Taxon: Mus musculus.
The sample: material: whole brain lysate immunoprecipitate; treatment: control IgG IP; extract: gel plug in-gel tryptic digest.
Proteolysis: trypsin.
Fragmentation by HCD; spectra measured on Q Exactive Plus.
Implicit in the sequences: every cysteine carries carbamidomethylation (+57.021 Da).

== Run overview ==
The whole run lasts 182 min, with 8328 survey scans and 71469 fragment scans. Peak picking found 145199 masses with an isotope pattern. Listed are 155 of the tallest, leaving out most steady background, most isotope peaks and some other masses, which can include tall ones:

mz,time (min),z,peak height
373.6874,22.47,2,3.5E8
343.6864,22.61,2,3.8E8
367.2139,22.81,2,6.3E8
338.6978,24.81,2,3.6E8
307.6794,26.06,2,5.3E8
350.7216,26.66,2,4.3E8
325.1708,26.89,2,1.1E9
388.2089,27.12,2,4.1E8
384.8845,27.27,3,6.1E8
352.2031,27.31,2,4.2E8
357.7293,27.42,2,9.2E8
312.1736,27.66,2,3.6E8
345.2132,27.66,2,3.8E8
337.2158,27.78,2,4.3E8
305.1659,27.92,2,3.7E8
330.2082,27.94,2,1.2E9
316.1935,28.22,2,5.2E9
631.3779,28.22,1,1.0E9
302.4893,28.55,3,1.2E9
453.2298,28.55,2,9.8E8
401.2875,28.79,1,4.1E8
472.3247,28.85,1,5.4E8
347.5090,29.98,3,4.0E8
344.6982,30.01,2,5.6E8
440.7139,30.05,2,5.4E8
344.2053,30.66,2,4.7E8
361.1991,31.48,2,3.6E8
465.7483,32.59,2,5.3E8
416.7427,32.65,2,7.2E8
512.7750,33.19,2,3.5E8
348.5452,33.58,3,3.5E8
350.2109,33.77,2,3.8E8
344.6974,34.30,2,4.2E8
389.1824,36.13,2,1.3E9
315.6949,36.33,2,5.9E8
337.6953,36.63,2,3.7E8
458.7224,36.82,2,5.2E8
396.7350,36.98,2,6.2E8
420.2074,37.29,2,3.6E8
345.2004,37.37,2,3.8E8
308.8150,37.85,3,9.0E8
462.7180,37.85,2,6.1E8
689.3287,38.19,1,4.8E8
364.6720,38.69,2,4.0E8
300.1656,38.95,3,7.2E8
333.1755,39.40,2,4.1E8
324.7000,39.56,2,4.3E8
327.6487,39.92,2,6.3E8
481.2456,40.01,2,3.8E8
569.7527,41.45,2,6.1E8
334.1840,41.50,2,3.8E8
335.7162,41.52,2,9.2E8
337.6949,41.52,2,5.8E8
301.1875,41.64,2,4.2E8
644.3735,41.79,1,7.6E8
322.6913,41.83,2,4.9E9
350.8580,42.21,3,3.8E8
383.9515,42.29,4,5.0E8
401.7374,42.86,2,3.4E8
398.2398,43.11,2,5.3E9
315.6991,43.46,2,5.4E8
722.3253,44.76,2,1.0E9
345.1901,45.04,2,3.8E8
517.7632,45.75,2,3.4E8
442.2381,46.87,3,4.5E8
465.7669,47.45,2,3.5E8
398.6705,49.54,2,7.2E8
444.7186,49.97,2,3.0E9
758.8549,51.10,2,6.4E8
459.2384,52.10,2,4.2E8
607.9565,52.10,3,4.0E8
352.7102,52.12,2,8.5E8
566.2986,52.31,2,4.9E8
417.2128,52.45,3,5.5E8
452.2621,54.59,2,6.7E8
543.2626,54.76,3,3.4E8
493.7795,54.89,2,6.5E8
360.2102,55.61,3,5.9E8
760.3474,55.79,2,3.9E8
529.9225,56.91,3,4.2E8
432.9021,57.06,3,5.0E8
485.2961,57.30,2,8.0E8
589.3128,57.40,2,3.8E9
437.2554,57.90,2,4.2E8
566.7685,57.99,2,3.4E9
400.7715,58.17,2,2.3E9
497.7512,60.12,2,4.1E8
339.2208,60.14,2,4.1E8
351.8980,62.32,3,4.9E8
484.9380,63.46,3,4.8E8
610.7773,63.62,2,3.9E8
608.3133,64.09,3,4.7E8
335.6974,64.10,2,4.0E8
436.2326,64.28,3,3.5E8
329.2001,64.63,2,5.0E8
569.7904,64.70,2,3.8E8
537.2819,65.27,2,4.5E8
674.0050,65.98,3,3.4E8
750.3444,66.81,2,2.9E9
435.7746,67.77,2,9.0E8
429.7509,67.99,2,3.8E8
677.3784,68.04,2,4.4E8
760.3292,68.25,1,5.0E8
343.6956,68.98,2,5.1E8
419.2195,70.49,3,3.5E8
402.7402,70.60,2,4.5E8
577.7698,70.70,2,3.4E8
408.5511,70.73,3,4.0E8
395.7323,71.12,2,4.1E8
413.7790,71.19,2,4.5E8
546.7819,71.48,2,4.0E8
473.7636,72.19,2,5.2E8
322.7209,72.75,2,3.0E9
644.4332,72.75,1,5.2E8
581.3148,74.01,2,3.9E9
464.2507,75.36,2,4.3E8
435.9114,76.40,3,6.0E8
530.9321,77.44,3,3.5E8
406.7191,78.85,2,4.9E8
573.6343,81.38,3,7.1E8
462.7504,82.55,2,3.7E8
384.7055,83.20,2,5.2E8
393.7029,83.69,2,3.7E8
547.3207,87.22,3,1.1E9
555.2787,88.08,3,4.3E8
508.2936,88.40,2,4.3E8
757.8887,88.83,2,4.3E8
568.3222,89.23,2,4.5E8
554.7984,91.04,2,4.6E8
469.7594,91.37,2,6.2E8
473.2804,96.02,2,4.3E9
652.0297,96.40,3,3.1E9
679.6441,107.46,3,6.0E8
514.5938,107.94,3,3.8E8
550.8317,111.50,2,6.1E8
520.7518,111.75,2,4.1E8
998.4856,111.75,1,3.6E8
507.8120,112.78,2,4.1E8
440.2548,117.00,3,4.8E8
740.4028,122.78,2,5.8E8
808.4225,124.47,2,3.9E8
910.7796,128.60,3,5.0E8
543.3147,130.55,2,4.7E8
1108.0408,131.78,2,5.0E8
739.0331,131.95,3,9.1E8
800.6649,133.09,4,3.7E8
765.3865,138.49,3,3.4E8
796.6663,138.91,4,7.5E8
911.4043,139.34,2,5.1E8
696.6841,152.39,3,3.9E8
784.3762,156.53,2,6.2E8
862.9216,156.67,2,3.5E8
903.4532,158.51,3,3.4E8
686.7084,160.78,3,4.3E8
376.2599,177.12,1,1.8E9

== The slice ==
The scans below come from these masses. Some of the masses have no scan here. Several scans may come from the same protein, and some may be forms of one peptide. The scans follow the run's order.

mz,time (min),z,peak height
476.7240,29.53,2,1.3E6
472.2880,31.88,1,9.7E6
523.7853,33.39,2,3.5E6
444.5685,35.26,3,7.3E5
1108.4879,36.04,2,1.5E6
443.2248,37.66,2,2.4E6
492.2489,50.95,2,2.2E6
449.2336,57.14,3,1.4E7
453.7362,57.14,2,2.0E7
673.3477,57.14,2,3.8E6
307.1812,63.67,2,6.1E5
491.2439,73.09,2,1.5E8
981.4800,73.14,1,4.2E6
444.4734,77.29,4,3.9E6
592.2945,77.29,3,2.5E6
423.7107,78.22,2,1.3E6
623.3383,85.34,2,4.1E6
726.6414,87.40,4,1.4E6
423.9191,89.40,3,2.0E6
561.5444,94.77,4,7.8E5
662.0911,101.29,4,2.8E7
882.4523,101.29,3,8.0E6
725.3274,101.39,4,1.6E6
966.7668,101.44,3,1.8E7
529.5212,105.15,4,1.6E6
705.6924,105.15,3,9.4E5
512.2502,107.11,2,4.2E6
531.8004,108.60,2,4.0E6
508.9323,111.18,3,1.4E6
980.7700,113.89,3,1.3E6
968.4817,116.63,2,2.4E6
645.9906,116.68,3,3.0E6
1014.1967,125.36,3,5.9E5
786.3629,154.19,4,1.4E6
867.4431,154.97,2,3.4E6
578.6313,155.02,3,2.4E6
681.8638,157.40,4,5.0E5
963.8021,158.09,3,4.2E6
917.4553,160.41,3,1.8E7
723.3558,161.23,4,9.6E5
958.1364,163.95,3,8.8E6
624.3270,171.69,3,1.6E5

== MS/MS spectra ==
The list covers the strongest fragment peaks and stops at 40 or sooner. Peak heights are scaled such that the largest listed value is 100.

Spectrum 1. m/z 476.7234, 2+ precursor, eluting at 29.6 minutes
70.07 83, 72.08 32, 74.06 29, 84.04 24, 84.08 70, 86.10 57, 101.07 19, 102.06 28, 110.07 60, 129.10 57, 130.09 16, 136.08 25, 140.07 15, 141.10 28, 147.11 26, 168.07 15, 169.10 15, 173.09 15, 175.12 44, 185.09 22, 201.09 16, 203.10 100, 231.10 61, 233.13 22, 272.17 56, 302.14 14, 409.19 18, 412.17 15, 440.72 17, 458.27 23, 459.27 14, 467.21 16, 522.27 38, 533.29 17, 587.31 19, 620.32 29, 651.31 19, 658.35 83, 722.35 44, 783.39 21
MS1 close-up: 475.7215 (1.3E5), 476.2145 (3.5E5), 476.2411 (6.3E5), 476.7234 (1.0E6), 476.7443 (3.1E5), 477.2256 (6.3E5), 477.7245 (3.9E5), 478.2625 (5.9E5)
Identified fragments:
ion	m/z
y1 +R	175.12
y3 +SM(+15.99)	409.19
y4 +L	522.27
y5 +E	651.31
y6 +A	722.35
b2 +TE	231.10
b3 +A	302.14
y4-CH4SO	458.27
y5-CH4SO	587.31
y6-CH4SO	658.35
a1	74.06
a2	203.10
immonium E-H2O	84.04
immonium L/I	86.10
immonium E	102.06
What it could be:
1) TEAELSM(+15.99)R: 99%

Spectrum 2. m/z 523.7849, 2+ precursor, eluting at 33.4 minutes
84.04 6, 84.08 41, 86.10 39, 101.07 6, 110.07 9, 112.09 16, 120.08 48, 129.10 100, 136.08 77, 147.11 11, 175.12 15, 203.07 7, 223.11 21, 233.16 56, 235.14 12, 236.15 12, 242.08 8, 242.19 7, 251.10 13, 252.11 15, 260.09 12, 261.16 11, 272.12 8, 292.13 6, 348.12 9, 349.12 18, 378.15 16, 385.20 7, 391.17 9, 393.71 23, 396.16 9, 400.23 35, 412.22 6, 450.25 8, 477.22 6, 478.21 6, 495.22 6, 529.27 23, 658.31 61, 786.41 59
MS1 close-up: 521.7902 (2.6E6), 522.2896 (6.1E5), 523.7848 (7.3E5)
Identified fragments:
ion	m/z
y1 +R	175.12
y3 +PQ	400.23
y4 +E	529.27
y5 +E	658.31
y6 +K	786.41
y6++	393.71
y7++ +L	450.25
b2 +FL	261.16
y6-NH3++	385.20
a2	233.16
int LK	242.19
immonium E-H2O	84.04
immonium K-NH3	84.08
immonium L/I	86.10
immonium Q	101.07
immonium R-NH3	112.09
immonium F	120.08
What it could be:
1) FLKEEPQR: 99%

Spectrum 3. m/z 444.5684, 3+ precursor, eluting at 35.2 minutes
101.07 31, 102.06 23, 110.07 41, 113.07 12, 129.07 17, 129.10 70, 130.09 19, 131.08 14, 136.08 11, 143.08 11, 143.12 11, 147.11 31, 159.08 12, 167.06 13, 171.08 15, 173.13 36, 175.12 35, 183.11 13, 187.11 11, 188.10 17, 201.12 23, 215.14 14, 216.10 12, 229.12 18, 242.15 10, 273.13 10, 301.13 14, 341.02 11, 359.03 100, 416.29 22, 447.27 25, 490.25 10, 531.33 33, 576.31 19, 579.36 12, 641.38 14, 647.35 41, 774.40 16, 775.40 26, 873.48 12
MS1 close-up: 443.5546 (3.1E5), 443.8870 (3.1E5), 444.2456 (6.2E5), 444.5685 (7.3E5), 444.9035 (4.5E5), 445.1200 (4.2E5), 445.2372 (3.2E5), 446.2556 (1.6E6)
Identified fragments:
ion	m/z
y1 +R	175.12
y4 +SGK	447.27
y5 +E	576.31
y6 +A	647.35
y7 +Q	775.40
b2 +NT	216.10
a2	188.10
immonium Q	101.07
immonium E	102.06
What it could be:
1) NTVELQAESGKR: 99%

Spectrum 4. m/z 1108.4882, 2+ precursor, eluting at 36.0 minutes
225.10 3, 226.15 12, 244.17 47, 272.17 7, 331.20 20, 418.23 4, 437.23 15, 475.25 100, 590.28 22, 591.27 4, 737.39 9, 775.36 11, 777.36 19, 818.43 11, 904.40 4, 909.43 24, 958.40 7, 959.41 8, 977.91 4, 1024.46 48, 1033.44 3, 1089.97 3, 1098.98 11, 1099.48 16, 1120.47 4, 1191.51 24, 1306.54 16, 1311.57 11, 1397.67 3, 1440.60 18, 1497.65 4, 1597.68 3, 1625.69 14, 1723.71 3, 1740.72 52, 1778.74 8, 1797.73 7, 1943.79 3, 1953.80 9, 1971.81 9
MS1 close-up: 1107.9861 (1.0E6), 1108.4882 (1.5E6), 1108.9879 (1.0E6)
Identified fragments:
ion	m/z
y2 +PK	244.17
y3 +S	331.20
y4 +S	418.23
y5 +G	475.25
y6 +N(+0.98)	590.28
y8 +GQ	775.36
y9 +E	904.40
y10 +E	1033.44
y11 +S	1120.47
y12 +A	1191.51
y13 +D	1306.54
y18	1778.74
y19++ +H	958.40
b3 +WLH	437.23
b6 +SGR	737.39
b8 +GD	909.43
b9 +D	1024.46
b12 +ASE	1311.57
b13 +E	1440.60
b15 +GQ	1625.69
b16 +N(+0.98)	1740.72
b17 +G	1797.73
b19 +SS	1971.81
y2-H2O	226.15
b16-NH3	1723.71
b19-H2O	1953.80
a2	272.17
parent-H2O++	1098.98
parent-NH3++	1099.48
int HS	225.10
What it could be:
1) WLHSGRGDDASEEGQN(+0.98)GSSPK as its M+1 isotope: 90%

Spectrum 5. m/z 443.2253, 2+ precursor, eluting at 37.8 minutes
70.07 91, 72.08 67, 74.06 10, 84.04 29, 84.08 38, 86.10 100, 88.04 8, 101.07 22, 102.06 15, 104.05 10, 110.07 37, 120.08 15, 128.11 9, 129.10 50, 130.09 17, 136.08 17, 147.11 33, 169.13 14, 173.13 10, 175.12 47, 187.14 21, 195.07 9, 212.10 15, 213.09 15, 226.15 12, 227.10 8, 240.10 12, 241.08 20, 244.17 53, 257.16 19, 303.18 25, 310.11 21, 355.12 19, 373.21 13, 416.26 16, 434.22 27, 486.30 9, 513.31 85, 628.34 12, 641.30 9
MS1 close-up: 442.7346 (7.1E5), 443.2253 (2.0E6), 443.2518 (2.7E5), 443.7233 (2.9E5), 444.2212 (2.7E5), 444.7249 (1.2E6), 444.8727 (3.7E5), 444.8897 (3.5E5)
Identified fragments:
ion	m/z
y1 +R	175.12
y2 +Q	303.18
y3 +L	416.26
y4 +P	513.31
y4++	257.16
y5 +D	628.34
b2-H2O	240.10
b2-NH3	241.08
b3-H2O	355.12
a1	101.07
parent-H2O++	434.22
int DP	213.09
immonium P	70.07
immonium E-H2O	84.04
immonium L/I	86.10
immonium D	88.04
immonium E	102.06
What it could be:
1) QEDPLQR: 99%

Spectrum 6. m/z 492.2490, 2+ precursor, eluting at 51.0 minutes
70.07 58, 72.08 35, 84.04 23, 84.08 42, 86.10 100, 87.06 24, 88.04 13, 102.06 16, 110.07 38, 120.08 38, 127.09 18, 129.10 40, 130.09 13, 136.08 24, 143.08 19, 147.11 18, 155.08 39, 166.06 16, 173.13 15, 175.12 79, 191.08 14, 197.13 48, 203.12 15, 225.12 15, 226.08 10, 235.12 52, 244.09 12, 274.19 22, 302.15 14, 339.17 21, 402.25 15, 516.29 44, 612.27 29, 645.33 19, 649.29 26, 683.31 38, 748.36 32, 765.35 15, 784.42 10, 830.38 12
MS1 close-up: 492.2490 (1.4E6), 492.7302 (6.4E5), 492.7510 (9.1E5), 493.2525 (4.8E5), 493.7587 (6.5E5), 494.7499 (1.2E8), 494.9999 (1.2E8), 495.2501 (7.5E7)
Identified fragments:
ion	m/z
y1 +R	175.12
y2 +V	274.19
y3 +Q	402.25
y4 +N	516.29
y5 +E	645.33
b2 +(-17.03)-QL	225.12
b3 +N	339.17
a1	84.04
a2	197.13
immonium V	72.08
immonium L/I	86.10
immonium N	87.06
immonium E	102.06
What it could be:
1) (-17.03)-QLNENQVR: 99%

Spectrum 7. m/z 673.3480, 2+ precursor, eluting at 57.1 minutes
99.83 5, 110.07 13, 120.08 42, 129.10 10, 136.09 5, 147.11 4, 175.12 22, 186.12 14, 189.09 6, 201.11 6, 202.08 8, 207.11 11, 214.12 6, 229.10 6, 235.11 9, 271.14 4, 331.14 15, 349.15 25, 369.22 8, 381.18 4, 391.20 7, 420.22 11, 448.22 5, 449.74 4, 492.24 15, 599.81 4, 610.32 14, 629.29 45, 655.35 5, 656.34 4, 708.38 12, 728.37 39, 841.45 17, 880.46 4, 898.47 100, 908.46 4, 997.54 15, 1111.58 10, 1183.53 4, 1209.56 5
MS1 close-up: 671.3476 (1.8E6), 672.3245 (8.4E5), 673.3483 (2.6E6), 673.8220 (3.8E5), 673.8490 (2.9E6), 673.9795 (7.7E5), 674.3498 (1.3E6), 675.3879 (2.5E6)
Identified fragments:
ion	m/z
y1 +R	175.12
y3 +SE	391.20
y4 +T	492.24
y5 +H	629.29
y6 +V	728.37
y7 +L	841.45
y8 +G	898.47
y8++	449.74
y9 +V	997.54
y10 +N	1111.58
y11++ +S	599.81
b2 +FS	235.11
b3 +N	349.15
b4 +V	448.22
y8-H2O	880.46
b3-H2O	331.14
a2	207.11
a4	420.22
int NV-CO	186.12
int TS	189.09
int SN	202.08
int NV	214.12
int NVG	271.14
immonium H	110.07
immonium F	120.08
What it could be:
1) FSNVGLVHTSER: 99%

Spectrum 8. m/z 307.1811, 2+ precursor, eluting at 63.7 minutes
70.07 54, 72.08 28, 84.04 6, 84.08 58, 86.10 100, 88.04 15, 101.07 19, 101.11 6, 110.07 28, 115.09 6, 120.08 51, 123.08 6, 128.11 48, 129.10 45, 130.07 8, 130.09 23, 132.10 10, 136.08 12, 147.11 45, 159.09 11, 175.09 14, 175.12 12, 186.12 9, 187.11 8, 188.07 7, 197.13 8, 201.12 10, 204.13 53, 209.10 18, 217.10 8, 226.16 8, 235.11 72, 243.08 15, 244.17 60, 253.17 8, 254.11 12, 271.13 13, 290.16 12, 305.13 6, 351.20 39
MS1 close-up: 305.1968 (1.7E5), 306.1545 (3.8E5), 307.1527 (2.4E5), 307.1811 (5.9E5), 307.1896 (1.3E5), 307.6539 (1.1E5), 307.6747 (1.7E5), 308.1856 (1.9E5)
Identified fragments: nothing assigned
What it could be: unknown

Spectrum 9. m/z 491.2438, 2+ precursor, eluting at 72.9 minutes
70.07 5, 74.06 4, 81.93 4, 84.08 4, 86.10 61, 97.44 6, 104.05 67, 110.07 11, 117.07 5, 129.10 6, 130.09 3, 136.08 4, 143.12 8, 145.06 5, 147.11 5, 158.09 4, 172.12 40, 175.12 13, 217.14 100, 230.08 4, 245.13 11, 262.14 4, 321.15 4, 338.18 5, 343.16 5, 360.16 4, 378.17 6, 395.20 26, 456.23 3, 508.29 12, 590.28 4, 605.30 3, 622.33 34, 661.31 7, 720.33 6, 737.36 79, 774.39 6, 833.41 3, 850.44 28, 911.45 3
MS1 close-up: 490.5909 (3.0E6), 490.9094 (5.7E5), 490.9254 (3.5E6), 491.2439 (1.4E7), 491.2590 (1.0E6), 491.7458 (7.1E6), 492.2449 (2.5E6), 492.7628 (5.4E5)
Identified fragments:
ion	m/z
y1 +R	175.12
y2 +Y	338.18
y3 +G	395.20
y4 +L	508.29
y5 +N	622.33
y6 +D	737.36
y7 +L	850.44
b2 +ML	245.13
b3 +D	360.16
y1-NH3	158.09
y2-NH3	321.15
y3-NH3	378.17
y5-NH3	605.30
y6-NH3	720.33
y7-NH3	833.41
a2	217.14
int DN	230.08
int LDN	343.16
immonium L/I	86.10
immonium M	104.05
immonium Y	136.08
What it could be:
1) MLDNLGYR: 99%

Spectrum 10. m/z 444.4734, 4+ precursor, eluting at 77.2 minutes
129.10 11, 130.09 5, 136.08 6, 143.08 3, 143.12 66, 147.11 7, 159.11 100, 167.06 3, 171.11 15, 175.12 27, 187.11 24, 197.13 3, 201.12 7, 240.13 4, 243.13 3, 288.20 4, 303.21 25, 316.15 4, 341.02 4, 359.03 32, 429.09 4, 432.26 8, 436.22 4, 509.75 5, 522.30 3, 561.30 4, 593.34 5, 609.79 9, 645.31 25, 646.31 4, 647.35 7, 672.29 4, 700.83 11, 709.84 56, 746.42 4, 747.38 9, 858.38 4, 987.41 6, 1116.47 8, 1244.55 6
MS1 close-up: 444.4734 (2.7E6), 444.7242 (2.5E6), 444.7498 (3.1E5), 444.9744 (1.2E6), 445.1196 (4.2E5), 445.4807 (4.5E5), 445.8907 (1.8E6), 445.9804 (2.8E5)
Identified fragments:
ion	m/z
y1 +R	175.12
y2 +K	303.21
y3 +E	432.26
y4 +E	561.30
y5 +W	747.38
y7++ +RD	509.75
y9++ +AE	609.79
y10++ +A	645.31
y11++ +E	709.84
b2 +AV	171.11
y11-H2O++	700.83
b3-H2O	240.13
a2	143.12
int AA	143.08
int VS-CO	159.11
int VS	187.11
int SVE	316.15
What it could be:
1) AVSVEAAERDWEEKR: 99%

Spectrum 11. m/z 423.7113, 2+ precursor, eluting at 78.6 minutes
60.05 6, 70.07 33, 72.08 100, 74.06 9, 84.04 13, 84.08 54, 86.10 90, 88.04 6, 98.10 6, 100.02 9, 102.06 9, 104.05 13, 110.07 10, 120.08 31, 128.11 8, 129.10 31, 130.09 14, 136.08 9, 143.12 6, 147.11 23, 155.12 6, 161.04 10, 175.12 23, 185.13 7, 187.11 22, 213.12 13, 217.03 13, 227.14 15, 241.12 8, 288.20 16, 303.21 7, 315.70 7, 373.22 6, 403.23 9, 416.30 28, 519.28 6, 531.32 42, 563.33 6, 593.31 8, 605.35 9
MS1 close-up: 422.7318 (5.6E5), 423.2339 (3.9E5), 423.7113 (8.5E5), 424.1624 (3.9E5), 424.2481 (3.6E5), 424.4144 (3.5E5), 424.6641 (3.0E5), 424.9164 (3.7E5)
Identified fragments: nothing assigned
What it could be: unknown

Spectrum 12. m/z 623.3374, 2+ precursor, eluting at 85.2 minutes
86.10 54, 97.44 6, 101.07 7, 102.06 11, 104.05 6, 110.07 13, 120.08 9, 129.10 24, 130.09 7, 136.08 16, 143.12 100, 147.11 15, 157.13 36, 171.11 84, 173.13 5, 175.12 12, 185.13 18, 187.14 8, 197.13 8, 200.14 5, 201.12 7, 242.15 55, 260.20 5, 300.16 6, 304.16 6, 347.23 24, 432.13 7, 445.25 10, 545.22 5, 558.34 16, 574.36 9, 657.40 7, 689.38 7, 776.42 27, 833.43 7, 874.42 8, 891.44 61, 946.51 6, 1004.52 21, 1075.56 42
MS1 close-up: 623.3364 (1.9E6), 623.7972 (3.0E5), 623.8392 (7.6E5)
Identified fragments:
ion	m/z
y1 +K	147.11
y2 +L	260.20
y3 +S	347.23
y5 +NI	574.36
y6 +D	689.38
y7 +S	776.42
y8 +D	891.44
y9 +L	1004.52
y10 +A	1075.56
b2 +AV	171.11
b3 +A	242.15
y1-H2O	129.10
y1-NH3	130.09
y8-NH3	874.42
a2	143.12
int AL-CO	157.13
int IS-CO	173.13
int AL	185.13
int IS	201.12
int ALD	300.16
int DSDN	432.13
immonium L/I	86.10
What it could be:
1) AVALDSDNISLK: 99%

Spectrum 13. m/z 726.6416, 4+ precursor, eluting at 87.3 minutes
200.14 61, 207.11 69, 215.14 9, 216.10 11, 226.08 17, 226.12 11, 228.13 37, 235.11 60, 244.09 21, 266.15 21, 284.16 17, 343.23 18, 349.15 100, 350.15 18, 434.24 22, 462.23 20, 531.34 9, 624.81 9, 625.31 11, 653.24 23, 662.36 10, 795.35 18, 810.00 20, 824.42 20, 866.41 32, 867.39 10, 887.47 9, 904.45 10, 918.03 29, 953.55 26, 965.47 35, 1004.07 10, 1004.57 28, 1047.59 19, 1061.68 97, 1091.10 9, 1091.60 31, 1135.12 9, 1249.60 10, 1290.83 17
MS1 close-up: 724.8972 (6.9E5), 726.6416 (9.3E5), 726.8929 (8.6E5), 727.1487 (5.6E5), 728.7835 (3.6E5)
Identified fragments:
ion	m/z
y3 +PVK	343.23
y10	1061.68
y10++	531.34
y12 +TK	1290.83
y15++ +SQL	810.00
y17++ +SE	918.03
y18++ +A	953.55
y19++ +T	1004.07
y20++ +S	1047.59
y21++ +S	1091.10
b2 +YA	235.11
b3 +N	349.15
b4 +L	462.23
a2	207.11
a4	434.24
int NL-CO	200.14
int LT	215.14
int SQ	216.10
int NL	228.13
What it could be:
1) YANLSSSSSTASESQLTKPGVIRPVPVK: 90%

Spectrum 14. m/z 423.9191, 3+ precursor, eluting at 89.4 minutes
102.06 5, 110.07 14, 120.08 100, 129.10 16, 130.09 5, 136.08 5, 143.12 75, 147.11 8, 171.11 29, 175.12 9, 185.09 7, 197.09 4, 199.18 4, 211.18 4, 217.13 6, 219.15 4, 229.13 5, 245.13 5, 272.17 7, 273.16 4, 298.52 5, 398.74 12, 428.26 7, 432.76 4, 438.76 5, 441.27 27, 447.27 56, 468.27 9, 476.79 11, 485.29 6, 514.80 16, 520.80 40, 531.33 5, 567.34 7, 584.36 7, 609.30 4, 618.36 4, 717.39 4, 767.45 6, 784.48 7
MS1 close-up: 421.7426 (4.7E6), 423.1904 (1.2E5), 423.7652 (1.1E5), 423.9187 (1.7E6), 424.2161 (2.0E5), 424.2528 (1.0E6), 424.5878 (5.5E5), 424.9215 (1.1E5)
Identified fragments: nothing assigned
What it could be: unassigned

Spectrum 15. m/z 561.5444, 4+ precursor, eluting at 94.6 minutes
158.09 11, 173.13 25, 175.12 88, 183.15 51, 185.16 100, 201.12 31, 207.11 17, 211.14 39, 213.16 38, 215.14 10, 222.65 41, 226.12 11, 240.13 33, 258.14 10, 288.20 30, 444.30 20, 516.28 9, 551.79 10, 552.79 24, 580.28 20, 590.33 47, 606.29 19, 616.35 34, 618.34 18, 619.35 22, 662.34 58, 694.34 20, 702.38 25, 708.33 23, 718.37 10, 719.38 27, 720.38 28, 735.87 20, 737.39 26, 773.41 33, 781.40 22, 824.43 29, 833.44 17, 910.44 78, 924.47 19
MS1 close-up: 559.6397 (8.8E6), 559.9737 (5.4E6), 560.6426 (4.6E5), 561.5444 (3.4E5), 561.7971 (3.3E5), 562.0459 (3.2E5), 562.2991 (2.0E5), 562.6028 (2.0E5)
Identified fragments:
ion	m/z
y1 +R	175.12
y3 +LR	444.30
y3++	222.65
y5 +GD	616.35
y12++	662.34
y13++ +F	735.87
b2 +KE	258.14
b6	702.38
b7 +A	773.41
y1-NH3	158.09
b2-H2O	240.13
int PLYAA	516.28
What it could be:
1) KEPLYAAFPGSHLTN(+0.98)GDLRR: 85%
2) other: 15%

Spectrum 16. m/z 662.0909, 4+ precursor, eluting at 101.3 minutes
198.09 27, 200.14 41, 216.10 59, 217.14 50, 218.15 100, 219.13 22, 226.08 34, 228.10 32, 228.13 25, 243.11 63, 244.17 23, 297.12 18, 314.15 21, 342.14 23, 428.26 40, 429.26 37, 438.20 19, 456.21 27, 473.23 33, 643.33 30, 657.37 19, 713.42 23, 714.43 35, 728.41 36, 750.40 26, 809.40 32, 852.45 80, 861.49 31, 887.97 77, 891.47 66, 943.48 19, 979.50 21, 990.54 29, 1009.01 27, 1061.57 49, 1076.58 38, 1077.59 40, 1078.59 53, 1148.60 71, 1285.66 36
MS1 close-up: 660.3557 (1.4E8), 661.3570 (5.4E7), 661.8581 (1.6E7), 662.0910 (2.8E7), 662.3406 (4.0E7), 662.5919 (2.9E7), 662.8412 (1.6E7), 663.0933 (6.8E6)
Identified fragments:
ion	m/z
y2 +AK	218.15
y6	657.37
y7 +A	728.41
y8 +Y	891.47
y9 +V	990.54
y10 +A	1061.57
y11 +S	1148.60
y12 +H	1285.66
y12++	643.33
y14++ +TL	750.40
y16++ +GF	852.45
y17++ +A	887.97
y19++ +NQ	1009.01
b5	473.23
y2-H2O	200.14
y18-NH3++	943.48
b3-H2O	228.10
b4-H2O	342.14
b5-NH3	456.21
int TN-H2O	198.09
int TN	216.10
int NL	228.13
int NQ	243.11
int NQA	314.15
What it could be:
1) GSTNLGVNQAGFTLHSAVYAARPDAK: 99%

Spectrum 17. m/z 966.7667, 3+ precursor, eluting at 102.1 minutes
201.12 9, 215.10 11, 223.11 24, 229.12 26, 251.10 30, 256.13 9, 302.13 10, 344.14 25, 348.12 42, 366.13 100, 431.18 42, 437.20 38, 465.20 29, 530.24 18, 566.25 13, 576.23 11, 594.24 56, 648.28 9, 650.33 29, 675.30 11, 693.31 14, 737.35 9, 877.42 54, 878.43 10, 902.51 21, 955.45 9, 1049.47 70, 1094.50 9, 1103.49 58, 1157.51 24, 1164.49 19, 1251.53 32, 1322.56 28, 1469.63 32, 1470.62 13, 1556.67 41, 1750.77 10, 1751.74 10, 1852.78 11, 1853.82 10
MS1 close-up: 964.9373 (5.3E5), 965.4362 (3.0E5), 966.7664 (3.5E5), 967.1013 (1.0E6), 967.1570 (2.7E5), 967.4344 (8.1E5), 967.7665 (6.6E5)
Identified fragments:
ion	m/z
y8	877.42
y10 +GD	1049.47
y11 +D	1164.49
y12 +S	1251.53
y13 +A	1322.56
y14 +F	1469.63
y15 +S	1556.67
y22++	1103.49
b2 +YS	251.10
b3 +D	366.13
b4 +V	465.20
b5 +E	594.24
b6 +V	693.31
y22-H2O++	1094.50
b3-H2O	348.12
b5-H2O	576.23
b6-H2O	675.30
a2	223.11
a4	437.20
a5	566.25
int VT	201.12
int DV	215.10
int VE	229.12
int PAS	256.13
int SDV	302.13
int DVE	344.14
int SDVE	431.18
What it could be:
1) YSDVEVPASVTGHSFASDGDSGTCSPLR: 90%

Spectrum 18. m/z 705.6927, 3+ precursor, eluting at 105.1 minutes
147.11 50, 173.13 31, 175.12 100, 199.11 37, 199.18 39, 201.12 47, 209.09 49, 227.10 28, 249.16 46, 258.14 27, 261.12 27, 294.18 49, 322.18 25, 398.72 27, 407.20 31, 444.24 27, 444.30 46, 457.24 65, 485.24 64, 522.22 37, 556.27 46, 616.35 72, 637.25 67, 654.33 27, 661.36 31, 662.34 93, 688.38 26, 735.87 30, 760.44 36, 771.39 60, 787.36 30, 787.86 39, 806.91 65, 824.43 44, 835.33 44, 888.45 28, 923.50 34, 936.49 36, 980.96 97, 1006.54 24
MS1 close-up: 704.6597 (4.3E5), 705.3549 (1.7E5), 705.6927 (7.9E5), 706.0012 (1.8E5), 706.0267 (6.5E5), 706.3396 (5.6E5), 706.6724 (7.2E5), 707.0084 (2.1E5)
Relative to scan 15, the neutral mass is about 128.09 Da lighter. Shared peaks include scan 15's y1, y3, y5, y12++ and y13++.
Identified fragments:
ion	m/z
y1 +R	175.12
y3 +LR	444.30
y5 +GD	616.35
y12++	662.34
y13++ +F	735.87
y14++ +A	771.39
y15++ +A	806.91
y16++ +Y	888.45
b2 +EP	227.10
b2-H2O	209.09
b3-H2O	322.18
b4-H2O	485.24
b5-H2O	556.27
a2	199.11
What it could be:
1) EPLYAAFPGSHLTN(+0.98)GDLRR: 95%

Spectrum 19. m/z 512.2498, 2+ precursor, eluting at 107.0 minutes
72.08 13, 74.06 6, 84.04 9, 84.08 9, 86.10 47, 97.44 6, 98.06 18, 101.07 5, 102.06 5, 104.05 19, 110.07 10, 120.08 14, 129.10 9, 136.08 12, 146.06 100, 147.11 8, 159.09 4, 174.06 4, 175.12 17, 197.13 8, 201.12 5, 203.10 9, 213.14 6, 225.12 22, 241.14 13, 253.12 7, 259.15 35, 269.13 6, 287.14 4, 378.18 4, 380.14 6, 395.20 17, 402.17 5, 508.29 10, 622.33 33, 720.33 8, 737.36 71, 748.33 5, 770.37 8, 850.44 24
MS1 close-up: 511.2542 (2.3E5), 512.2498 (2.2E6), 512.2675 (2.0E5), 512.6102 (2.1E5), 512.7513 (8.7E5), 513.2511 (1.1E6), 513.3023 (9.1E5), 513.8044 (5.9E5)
Relative to scan 9, the neutral mass is about 42.01 Da heavier. Shared peaks include that scan's y1, y3, y4, y5, y6 and y7. Moved by the same mass: scan 9's b2 to 287.14, b3 to 402.17.
Identified fragments:
ion	m/z
y1 +R	175.12
y3 +GY	395.20
y4 +L	508.29
y5 +N	622.33
y6 +D	737.36
y7 +L	850.44
b1 +(+26.02)-M(+15.99)	174.06
b2 +L	287.14
b3 +D	402.17
y3-NH3	378.18
y6-NH3	720.33
b2-H2O	269.13
a1	146.06
a2	259.15
immonium L/I	86.10
immonium M	104.05
immonium Y	136.08
What it could be:
1) (+26.02)-M(+15.99)LDNLGYR: 90%

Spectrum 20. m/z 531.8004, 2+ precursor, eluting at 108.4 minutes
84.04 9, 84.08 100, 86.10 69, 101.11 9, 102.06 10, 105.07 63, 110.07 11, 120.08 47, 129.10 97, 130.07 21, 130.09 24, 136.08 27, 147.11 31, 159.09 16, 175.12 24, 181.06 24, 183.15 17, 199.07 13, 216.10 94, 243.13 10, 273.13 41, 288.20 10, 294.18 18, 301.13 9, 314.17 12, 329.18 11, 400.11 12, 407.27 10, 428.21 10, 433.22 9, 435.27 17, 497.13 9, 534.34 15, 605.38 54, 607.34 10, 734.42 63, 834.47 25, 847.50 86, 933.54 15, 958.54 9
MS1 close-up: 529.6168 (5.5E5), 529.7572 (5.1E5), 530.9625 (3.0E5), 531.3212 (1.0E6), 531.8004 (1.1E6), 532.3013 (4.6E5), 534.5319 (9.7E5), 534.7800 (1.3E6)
Identified fragments:
ion	m/z
y1 +R	175.12
y2 +L	288.20
y3 +F	435.27
y4 +V	534.34
y5 +A	605.38
y6 +E	734.42
y7 +L	847.50
b2 +SQ	216.10
b3 +L	329.18
y8-NH3	958.54
b2-NH3	199.07
int LE	243.13
int LEA	314.17
immonium E-H2O	84.04
immonium L/I	86.10
immonium E	102.06
immonium F	120.08
What it could be:
1) SQLEAVFLR: 99%
Probable co-eluting peptide: KVNLAELFK [z=2] - y1 147.11, y2 294.18, y3 407.27, y5 607.34, y7 834.47, y8 933.54

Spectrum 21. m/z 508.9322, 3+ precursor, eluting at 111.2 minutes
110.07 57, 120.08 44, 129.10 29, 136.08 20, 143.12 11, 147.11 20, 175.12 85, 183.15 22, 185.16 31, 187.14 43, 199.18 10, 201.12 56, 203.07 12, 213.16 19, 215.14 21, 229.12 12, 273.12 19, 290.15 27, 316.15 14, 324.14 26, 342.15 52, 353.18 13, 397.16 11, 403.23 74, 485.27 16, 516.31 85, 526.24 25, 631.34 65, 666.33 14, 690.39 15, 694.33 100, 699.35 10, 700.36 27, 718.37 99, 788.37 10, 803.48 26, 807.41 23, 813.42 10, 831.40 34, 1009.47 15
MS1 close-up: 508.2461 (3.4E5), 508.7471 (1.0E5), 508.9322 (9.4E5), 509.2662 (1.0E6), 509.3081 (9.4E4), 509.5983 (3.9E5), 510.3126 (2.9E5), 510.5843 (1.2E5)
Identified fragments:
ion	m/z
y1 +R	175.12
y2 +D	290.15
y3 +I	403.23
y4 +L	516.31
y5 +D	631.34
y6 +S	718.37
b3 +GFH	342.15
b5 +PS	526.24
b7 +PA	694.33
b8 +L	807.41
b10 +SD	1009.47
y2-NH3	273.12
y6-H2O	700.36
b3-H2O	324.14
a7	666.33
int LS	201.12
int SD	203.07
int DL	229.12
int LSD	316.15
int PSPA	353.18
immonium H	110.07
immonium F	120.08
What it could be:
1) GFHPSPALSDLIDR: 99%

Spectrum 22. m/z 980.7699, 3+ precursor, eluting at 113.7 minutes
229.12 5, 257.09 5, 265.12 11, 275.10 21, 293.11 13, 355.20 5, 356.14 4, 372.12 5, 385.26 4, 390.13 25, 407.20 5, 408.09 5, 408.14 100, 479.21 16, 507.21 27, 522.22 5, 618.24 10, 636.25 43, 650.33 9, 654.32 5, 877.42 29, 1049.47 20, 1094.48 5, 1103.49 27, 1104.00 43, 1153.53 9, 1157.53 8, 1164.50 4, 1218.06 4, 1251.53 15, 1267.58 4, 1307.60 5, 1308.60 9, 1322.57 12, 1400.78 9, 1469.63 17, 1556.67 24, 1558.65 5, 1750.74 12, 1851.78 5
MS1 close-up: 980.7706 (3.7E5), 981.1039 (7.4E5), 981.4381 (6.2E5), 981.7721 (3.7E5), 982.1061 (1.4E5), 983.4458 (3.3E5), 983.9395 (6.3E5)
Against scan 17, the neutral mass is about 42.01 Da heavier. Recurring here: that scan's y8, y10, y11, y12, y13, y14, y15 and y22++. Moved by the same mass: that scan's b2 to 293.11, b3 to 408.14, b4 to 507.21, b5 to 636.25.
Identified fragments:
ion	m/z
y3 +PLR	385.26
y8	877.42
y10 +GD	1049.47
y11 +D	1164.50
y12 +S	1251.53
y13 +A	1322.57
y14 +F	1469.63
y15 +S	1556.67
y17 +GH	1750.74
y18 +T	1851.78
y22++	1103.49
b2 +(+42.01)-YS	293.11
b3 +D	408.14
b4 +V	507.21
b5 +E	636.25
y22-H2O++	1094.48
b2-H2O	275.10
b3-H2O	390.13
b5-H2O	618.24
a2	265.12
a4	479.21
int VE	229.12
int VPAS	355.20
y22++ iso1	1104.00
What it could be:
1) (+42.01)-YSDVEVPASVTGHSFASDGDSGTCSPLR: 90%

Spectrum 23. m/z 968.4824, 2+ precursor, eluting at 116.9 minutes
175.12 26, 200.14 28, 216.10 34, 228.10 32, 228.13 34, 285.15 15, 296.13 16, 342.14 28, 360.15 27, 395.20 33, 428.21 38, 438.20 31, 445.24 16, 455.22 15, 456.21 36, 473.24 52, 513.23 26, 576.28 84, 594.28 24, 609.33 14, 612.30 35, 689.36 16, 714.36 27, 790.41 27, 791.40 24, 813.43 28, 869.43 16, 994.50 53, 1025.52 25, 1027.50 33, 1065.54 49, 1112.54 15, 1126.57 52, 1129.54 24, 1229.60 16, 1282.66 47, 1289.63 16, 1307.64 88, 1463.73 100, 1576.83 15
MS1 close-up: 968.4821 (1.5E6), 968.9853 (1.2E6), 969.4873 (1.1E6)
Identified fragments:
ion	m/z
y5	576.28
y6 +L	689.36
y7 +T	790.41
y9 +GF	994.50
y10 +A	1065.54
y12 +NQ	1307.64
y14 +GV	1463.73
y15 +L	1576.83
b4	360.15
b5 +L	473.24
y12-H2O	1289.63
b3-H2O	228.10
b4-H2O	342.14
b5-H2O	455.22
b5-NH3	456.21
b6-NH3	513.23
b7-NH3	612.30
b12-NH3	1129.54
b13-H2O	1229.60
b18-NH3++	869.43
a5	445.24
int NL-CO	200.14
int TN	216.10
int NL	228.13
int NLG	285.15
int HSA	296.13
int HSAV	395.20
What it could be:
1) GSTNLGVNQAGFTLHSAVY: 90%

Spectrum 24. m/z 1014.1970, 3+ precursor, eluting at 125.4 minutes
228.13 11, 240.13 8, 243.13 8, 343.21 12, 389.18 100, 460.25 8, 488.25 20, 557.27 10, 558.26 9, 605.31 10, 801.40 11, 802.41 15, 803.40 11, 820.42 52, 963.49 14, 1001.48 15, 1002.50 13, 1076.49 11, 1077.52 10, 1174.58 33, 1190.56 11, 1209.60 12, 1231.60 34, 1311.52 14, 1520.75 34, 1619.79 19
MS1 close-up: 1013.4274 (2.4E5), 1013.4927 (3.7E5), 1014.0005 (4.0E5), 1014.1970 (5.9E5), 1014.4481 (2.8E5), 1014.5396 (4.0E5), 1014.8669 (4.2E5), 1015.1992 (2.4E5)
Identified fragments:
ion	m/z
y5	605.31
y8 +PFN	963.49
y9 +N	1077.52
y10 +P	1174.58
y11 +G	1231.60
y14 +STT	1520.75
y15 +V	1619.79
b8++	488.25
b10 +PH	1209.60
y15-H2O++	801.40
int YQP	389.18
What it could be:
1) AIIEKEYQPHVIVSTTGPNPFNTLTDR: 90%

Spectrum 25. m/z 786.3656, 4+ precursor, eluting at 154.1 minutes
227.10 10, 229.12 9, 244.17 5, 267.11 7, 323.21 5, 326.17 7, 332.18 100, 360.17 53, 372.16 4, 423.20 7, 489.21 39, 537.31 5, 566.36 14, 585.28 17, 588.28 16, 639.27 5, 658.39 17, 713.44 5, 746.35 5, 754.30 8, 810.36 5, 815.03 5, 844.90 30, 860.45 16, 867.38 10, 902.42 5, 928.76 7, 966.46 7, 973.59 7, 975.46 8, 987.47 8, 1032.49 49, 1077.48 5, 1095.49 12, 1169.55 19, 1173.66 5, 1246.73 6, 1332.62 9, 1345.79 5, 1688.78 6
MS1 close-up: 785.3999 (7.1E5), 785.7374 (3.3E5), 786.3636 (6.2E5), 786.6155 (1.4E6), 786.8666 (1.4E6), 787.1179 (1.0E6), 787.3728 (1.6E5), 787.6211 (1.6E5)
Identified fragments:
ion	m/z
y5	658.39
y7 +SD	860.45
y9 +GD	1032.49
y10 +H	1169.55
y10++	585.28
y11 +Y	1332.62
y15	1688.78
y15++	844.90
y16++ +D	902.42
b2 +(+26.02)-FW	360.17
b3 +E	489.21
b4 +V	588.28
a2	332.18
int EV	229.12
int EH	267.11
int IDP	326.17
int HGID	423.20
What it could be:
1) (+26.02)-FWEVISDEHGIDPTGTYHGDSDLQLER: 40%
2) other: 60%

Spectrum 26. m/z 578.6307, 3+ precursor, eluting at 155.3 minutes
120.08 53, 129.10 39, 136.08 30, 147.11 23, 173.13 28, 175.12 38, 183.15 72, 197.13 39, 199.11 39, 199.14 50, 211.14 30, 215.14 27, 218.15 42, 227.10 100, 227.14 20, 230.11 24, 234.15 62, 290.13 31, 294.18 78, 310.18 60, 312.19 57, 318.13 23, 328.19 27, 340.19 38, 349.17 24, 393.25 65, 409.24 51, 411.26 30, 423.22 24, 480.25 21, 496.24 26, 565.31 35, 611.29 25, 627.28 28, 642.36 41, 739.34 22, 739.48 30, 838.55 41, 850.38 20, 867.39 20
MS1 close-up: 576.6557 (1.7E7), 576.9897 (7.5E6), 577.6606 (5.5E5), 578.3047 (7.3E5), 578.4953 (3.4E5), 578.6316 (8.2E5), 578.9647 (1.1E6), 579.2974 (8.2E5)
Identified fragments:
ion	m/z
y1 +K	147.11
y2 +A	218.15
y4 +FD	480.25
y5 +M	611.29
y6 +Q	739.34
b2 +(+42.01)-AL	227.14
b3 +T	328.19
y1-H2O	129.10
y7-NH3	850.38
b3-H2O	310.18
b4-H2O	409.24
a2	199.14
int PEL	340.19
int LTVP	411.26
immonium F	120.08
What it could be:
1) (+42.01)-ALTVPELTQQMFDAK: 90%

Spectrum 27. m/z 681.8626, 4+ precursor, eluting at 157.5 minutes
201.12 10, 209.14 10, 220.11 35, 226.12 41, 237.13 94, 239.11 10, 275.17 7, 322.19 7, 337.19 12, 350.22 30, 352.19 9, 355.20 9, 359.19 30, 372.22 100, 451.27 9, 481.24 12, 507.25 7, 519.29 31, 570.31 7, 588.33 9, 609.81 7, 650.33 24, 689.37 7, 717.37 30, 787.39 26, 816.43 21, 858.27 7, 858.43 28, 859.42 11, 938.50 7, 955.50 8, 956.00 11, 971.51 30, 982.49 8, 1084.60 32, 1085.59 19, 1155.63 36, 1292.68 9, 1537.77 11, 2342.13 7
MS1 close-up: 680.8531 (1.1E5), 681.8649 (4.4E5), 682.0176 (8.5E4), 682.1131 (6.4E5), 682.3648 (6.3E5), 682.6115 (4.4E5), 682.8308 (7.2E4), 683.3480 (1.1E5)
Identified fragments:
ion	m/z
y2 +QK	275.17
y3 +P	372.22
y4 +F	519.29
y5 +M	650.33
y6 +H	787.39
y7 +A	858.43
y8 +I	971.51
y9 +L	1084.60
y10 +A	1155.63
y11 +H	1292.68
b2 +VH	237.13
b3 +I	350.22
b4 +T	451.27
b5 +H	588.33
b6 +E	717.37
b6++	359.19
b7 +V	816.43
b11++	609.81
y3-NH3	355.20
b5-H2O	570.31
b10-H2O	1085.59
a2	209.14
a6	689.37
int SL	201.12
int PQ	226.12
int TH	239.11
int LHA	322.19
int HIT	352.19
int ITHE	481.24
What it could be:
1) VHITHEVSSLDTLHALIAHMFPQK: 99%

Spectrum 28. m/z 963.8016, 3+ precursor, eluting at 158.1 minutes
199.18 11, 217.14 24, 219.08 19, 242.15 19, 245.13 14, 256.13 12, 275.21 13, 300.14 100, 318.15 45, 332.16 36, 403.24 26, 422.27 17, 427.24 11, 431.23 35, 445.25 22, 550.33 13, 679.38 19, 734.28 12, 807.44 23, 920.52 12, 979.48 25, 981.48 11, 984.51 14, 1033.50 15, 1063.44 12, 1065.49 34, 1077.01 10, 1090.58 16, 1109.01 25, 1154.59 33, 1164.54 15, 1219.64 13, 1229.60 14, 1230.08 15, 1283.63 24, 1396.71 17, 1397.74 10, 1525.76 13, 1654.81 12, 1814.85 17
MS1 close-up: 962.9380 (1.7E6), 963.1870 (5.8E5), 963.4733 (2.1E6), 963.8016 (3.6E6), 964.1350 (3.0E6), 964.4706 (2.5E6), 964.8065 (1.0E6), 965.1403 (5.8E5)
Identified fragments:
ion	m/z
y2 +KK	275.21
y3 +F	422.27
y4 +Q	550.33
y5 +E	679.38
y6 +Q	807.44
y7 +I	920.52
y9 +SM(+15.99)	1154.59
y10 +E	1283.63
y11 +L	1396.71
y12 +E	1525.76
y13 +E	1654.81
y14 +C	1814.85
y17++ +PAF	1065.49
y18++ +S	1109.01
y20++ +LQ	1229.60
b3 +VSM	318.15
b4 +I	431.23
y10-CH4SO	1219.64
y17-CH4SO++	1033.50
y18-CH4SO++	1077.01
y19-NH3++	1164.54
b3-H2O	300.14
a4	403.24
int MI-CO	217.14
int SM	219.08
int LQ	242.15
int MI	245.13
int SPA	256.13
int SMI	332.16
int SMIL	445.25
int PAFCEE	734.28
What it could be:
1) VSMILQSPAFCEELESM(+15.99)IQEQFKK as its M+1 isotope: 98%

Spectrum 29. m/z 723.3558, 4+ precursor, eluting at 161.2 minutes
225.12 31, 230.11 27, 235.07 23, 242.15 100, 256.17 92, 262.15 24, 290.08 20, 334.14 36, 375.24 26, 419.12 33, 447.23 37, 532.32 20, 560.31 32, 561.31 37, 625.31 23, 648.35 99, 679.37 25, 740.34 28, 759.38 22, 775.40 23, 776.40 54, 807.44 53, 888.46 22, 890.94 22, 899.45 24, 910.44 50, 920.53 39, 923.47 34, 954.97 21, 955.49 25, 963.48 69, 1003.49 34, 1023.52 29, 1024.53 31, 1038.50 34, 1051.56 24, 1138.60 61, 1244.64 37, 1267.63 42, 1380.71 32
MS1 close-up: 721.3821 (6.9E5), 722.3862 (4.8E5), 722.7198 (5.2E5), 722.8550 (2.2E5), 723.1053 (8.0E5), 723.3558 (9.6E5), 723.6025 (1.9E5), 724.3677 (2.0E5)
Identified fragments:
ion	m/z
y5	679.37
y6 +Q	807.44
y7 +I	920.53
y8 +M	1051.56
y9 +S	1138.60
y10 +E	1267.63
y11 +L	1380.71
b3 +VSM(+15.99)	334.14
b4 +I	447.23
b5 +L	560.31
b7 +QS	775.40
y4-H2O	532.32
y10-H2O++	625.31
int CEE	419.12
b5 iso1	561.31
b7 iso1	776.40
What it could be:
1) VSM(+15.99)ILQSPAFCEELESMIQEQFKK as its M+2 isotope: 90%

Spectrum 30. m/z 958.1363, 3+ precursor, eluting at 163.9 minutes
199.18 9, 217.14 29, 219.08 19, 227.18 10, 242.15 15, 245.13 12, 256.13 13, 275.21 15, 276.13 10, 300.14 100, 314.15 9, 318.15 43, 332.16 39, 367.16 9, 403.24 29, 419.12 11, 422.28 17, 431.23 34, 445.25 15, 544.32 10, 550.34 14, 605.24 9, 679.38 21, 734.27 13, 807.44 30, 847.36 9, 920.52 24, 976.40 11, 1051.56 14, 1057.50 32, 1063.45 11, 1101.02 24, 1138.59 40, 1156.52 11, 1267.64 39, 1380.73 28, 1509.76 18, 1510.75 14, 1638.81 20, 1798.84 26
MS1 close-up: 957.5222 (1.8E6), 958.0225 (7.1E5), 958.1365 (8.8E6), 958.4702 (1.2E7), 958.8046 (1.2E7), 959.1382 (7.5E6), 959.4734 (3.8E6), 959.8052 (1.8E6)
Identified fragments:
ion	m/z
y2 +KK	275.21
y3 +F	422.28
y4 +Q	550.34
y5 +E	679.38
y6 +Q	807.44
y7 +I	920.52
y8 +M	1051.56
y9 +S	1138.59
y10 +E	1267.64
y11 +L	1380.73
y12 +E	1509.76
y13 +E	1638.81
y14 +C	1798.84
y17++ +PAF	1057.50
y18++ +S	1101.02
b3 +VSM	318.15
b4 +I	431.23
b5 +L	544.32
y19-NH3++	1156.52
b3-H2O	300.14
a4	403.24
int IL-CO	199.18
int MI-CO	217.14
int SM	219.08
int IL	227.18
int LQ	242.15
int MI	245.13
int SPA	256.13
int QF	276.13
int SMI-H2O	314.15
int SMI	332.16
int CEE	419.12
int SMIL	445.25
int PAFCE	605.24
What it could be:
1) VSMILQSPAFCEELESMIQEQFKK: 99%

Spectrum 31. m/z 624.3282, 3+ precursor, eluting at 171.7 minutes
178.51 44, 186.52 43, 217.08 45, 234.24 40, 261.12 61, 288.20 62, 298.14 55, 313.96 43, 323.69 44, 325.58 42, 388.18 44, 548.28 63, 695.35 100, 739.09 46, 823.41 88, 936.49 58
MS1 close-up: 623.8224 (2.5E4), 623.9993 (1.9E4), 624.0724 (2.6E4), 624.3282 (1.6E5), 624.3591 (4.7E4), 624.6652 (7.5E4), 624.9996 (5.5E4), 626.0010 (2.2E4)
Identified fragments:
ion	m/z
y2 +LR	288.20
y4 +ME	548.28
y5 +F	695.35
y6 +Q	823.41
y7 +L	936.49
b2 +DT	217.08
b3-H2O	298.14
int PY	261.12
What it could be:
1) DTVVLPYFLQFMELR: 90%

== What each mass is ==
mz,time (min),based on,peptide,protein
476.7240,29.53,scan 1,TEAELSM(+15.99)R,a variant or close relative of Srcin1
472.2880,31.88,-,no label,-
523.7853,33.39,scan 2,FLKEEPQR,Srcin1
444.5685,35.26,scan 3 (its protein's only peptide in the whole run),NTVELQAESGKR,Ppm1g (rests on one peptide)
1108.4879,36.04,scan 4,WLHSGRGDDASEEGQN(+0.98)GSSPK as its M+1 isotope,Add1
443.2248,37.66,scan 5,QEDPLQR,Srcin1
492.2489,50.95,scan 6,(-17.03)-QLNENQVR,Ppp2cb
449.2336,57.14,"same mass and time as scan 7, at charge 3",FSNVGLVHTSER,Srcin1
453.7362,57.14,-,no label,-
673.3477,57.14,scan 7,FSNVGLVHTSER,Srcin1
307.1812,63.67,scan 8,no label,-
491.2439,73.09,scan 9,MLDNLGYR,Add1 (or a close relative)
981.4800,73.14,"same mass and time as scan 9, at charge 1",MLDNLGYR,Add1 (or a close relative)
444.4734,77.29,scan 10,AVSVEAAERDWEEKR,Srcin1
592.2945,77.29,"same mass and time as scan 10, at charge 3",AVSVEAAERDWEEKR,Srcin1
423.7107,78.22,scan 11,no label,-
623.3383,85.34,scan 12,AVALDSDNISLK,Nav1
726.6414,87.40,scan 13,YANLSSSSSTASESQLTKPGVIRPVPVK,Mlip
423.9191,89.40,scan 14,no label,-
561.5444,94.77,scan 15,KEPLYAAFPGSHLTN(+0.98)GDLRR,Srcin1
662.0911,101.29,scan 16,GSTNLGVNQAGFTLHSAVYAARPDAK,Add1
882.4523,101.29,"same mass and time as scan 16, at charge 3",GSTNLGVNQAGFTLHSAVYAARPDAK,Add1
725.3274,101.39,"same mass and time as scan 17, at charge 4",YSDVEVPASVTGHSFASDGDSGTCSPLR,Add1
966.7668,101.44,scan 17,YSDVEVPASVTGHSFASDGDSGTCSPLR,Add1
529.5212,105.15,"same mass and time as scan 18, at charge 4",EPLYAAFPGSHLTN(+0.98)GDLRR,Srcin1
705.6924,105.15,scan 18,EPLYAAFPGSHLTN(+0.98)GDLRR,Srcin1
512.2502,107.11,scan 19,(+26.02)-M(+15.99)LDNLGYR,Add1 (or a close relative)
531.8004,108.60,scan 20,SQLEAVFLR,Pld3
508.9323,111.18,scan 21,GFHPSPALSDLIDR,Mlip
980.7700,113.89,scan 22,(+42.01)-YSDVEVPASVTGHSFASDGDSGTCSPLR,Add1
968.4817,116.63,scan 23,GSTNLGVNQAGFTLHSAVY,Add1
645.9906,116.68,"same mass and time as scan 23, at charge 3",GSTNLGVNQAGFTLHSAVY,Add1
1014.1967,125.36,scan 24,AIIEKEYQPHVIVSTTGPNPFNTLTDR,Add1
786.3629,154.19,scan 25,(+26.02)-FWEVISDEHGIDPTGTYHGDSDLQLER (only a guess),"Tubb4b (or a close relative), if the peptide is right"
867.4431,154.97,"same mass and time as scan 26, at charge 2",(+42.01)-ALTVPELTQQMFDAK,Tubb4b (or a close relative)
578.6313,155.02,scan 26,(+42.01)-ALTVPELTQQMFDAK,Tubb4b (or a close relative)
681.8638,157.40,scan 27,VHITHEVSSLDTLHALIAHMFPQK,Srcin1
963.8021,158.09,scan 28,VSMILQSPAFCEELESM(+15.99)IQEQFKK as its M+1 isotope,Add1
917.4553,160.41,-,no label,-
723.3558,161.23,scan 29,VSM(+15.99)ILQSPAFCEELESMIQEQFKK as its M+2 isotope,Add1
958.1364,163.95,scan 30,VSMILQSPAFCEELESMIQEQFKK,Add1
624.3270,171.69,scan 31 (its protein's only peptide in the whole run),DTVVLPYFLQFMELR,Akap10 (rests on one peptide)

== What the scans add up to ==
- Scans 1, 2, 5, 7, 10, 15, 18 and 27: 8 peptides of SRC kinase signaling inhibitor 1 (Srcin1, Q9QWI6) or of its close relatives.
- Scans 4, 9, 16, 17, 19, 22, 23, 24, 28, 29 and 30: 7 peptides of Alpha-adducin (Add1, Q9QYC0). These scans cover residues 58-81, 210-235, 383-390, 407-434, 447-467 and 544-570 of its 735 residues. 1 of the peptides could also come from a close relative.
- Scans 13 and 21: 2 peptides of Muscular LMNA-interacting protein (Mlip, Q5FW52). These scans cover residues 583-596 and 822-849 of its 967 residues.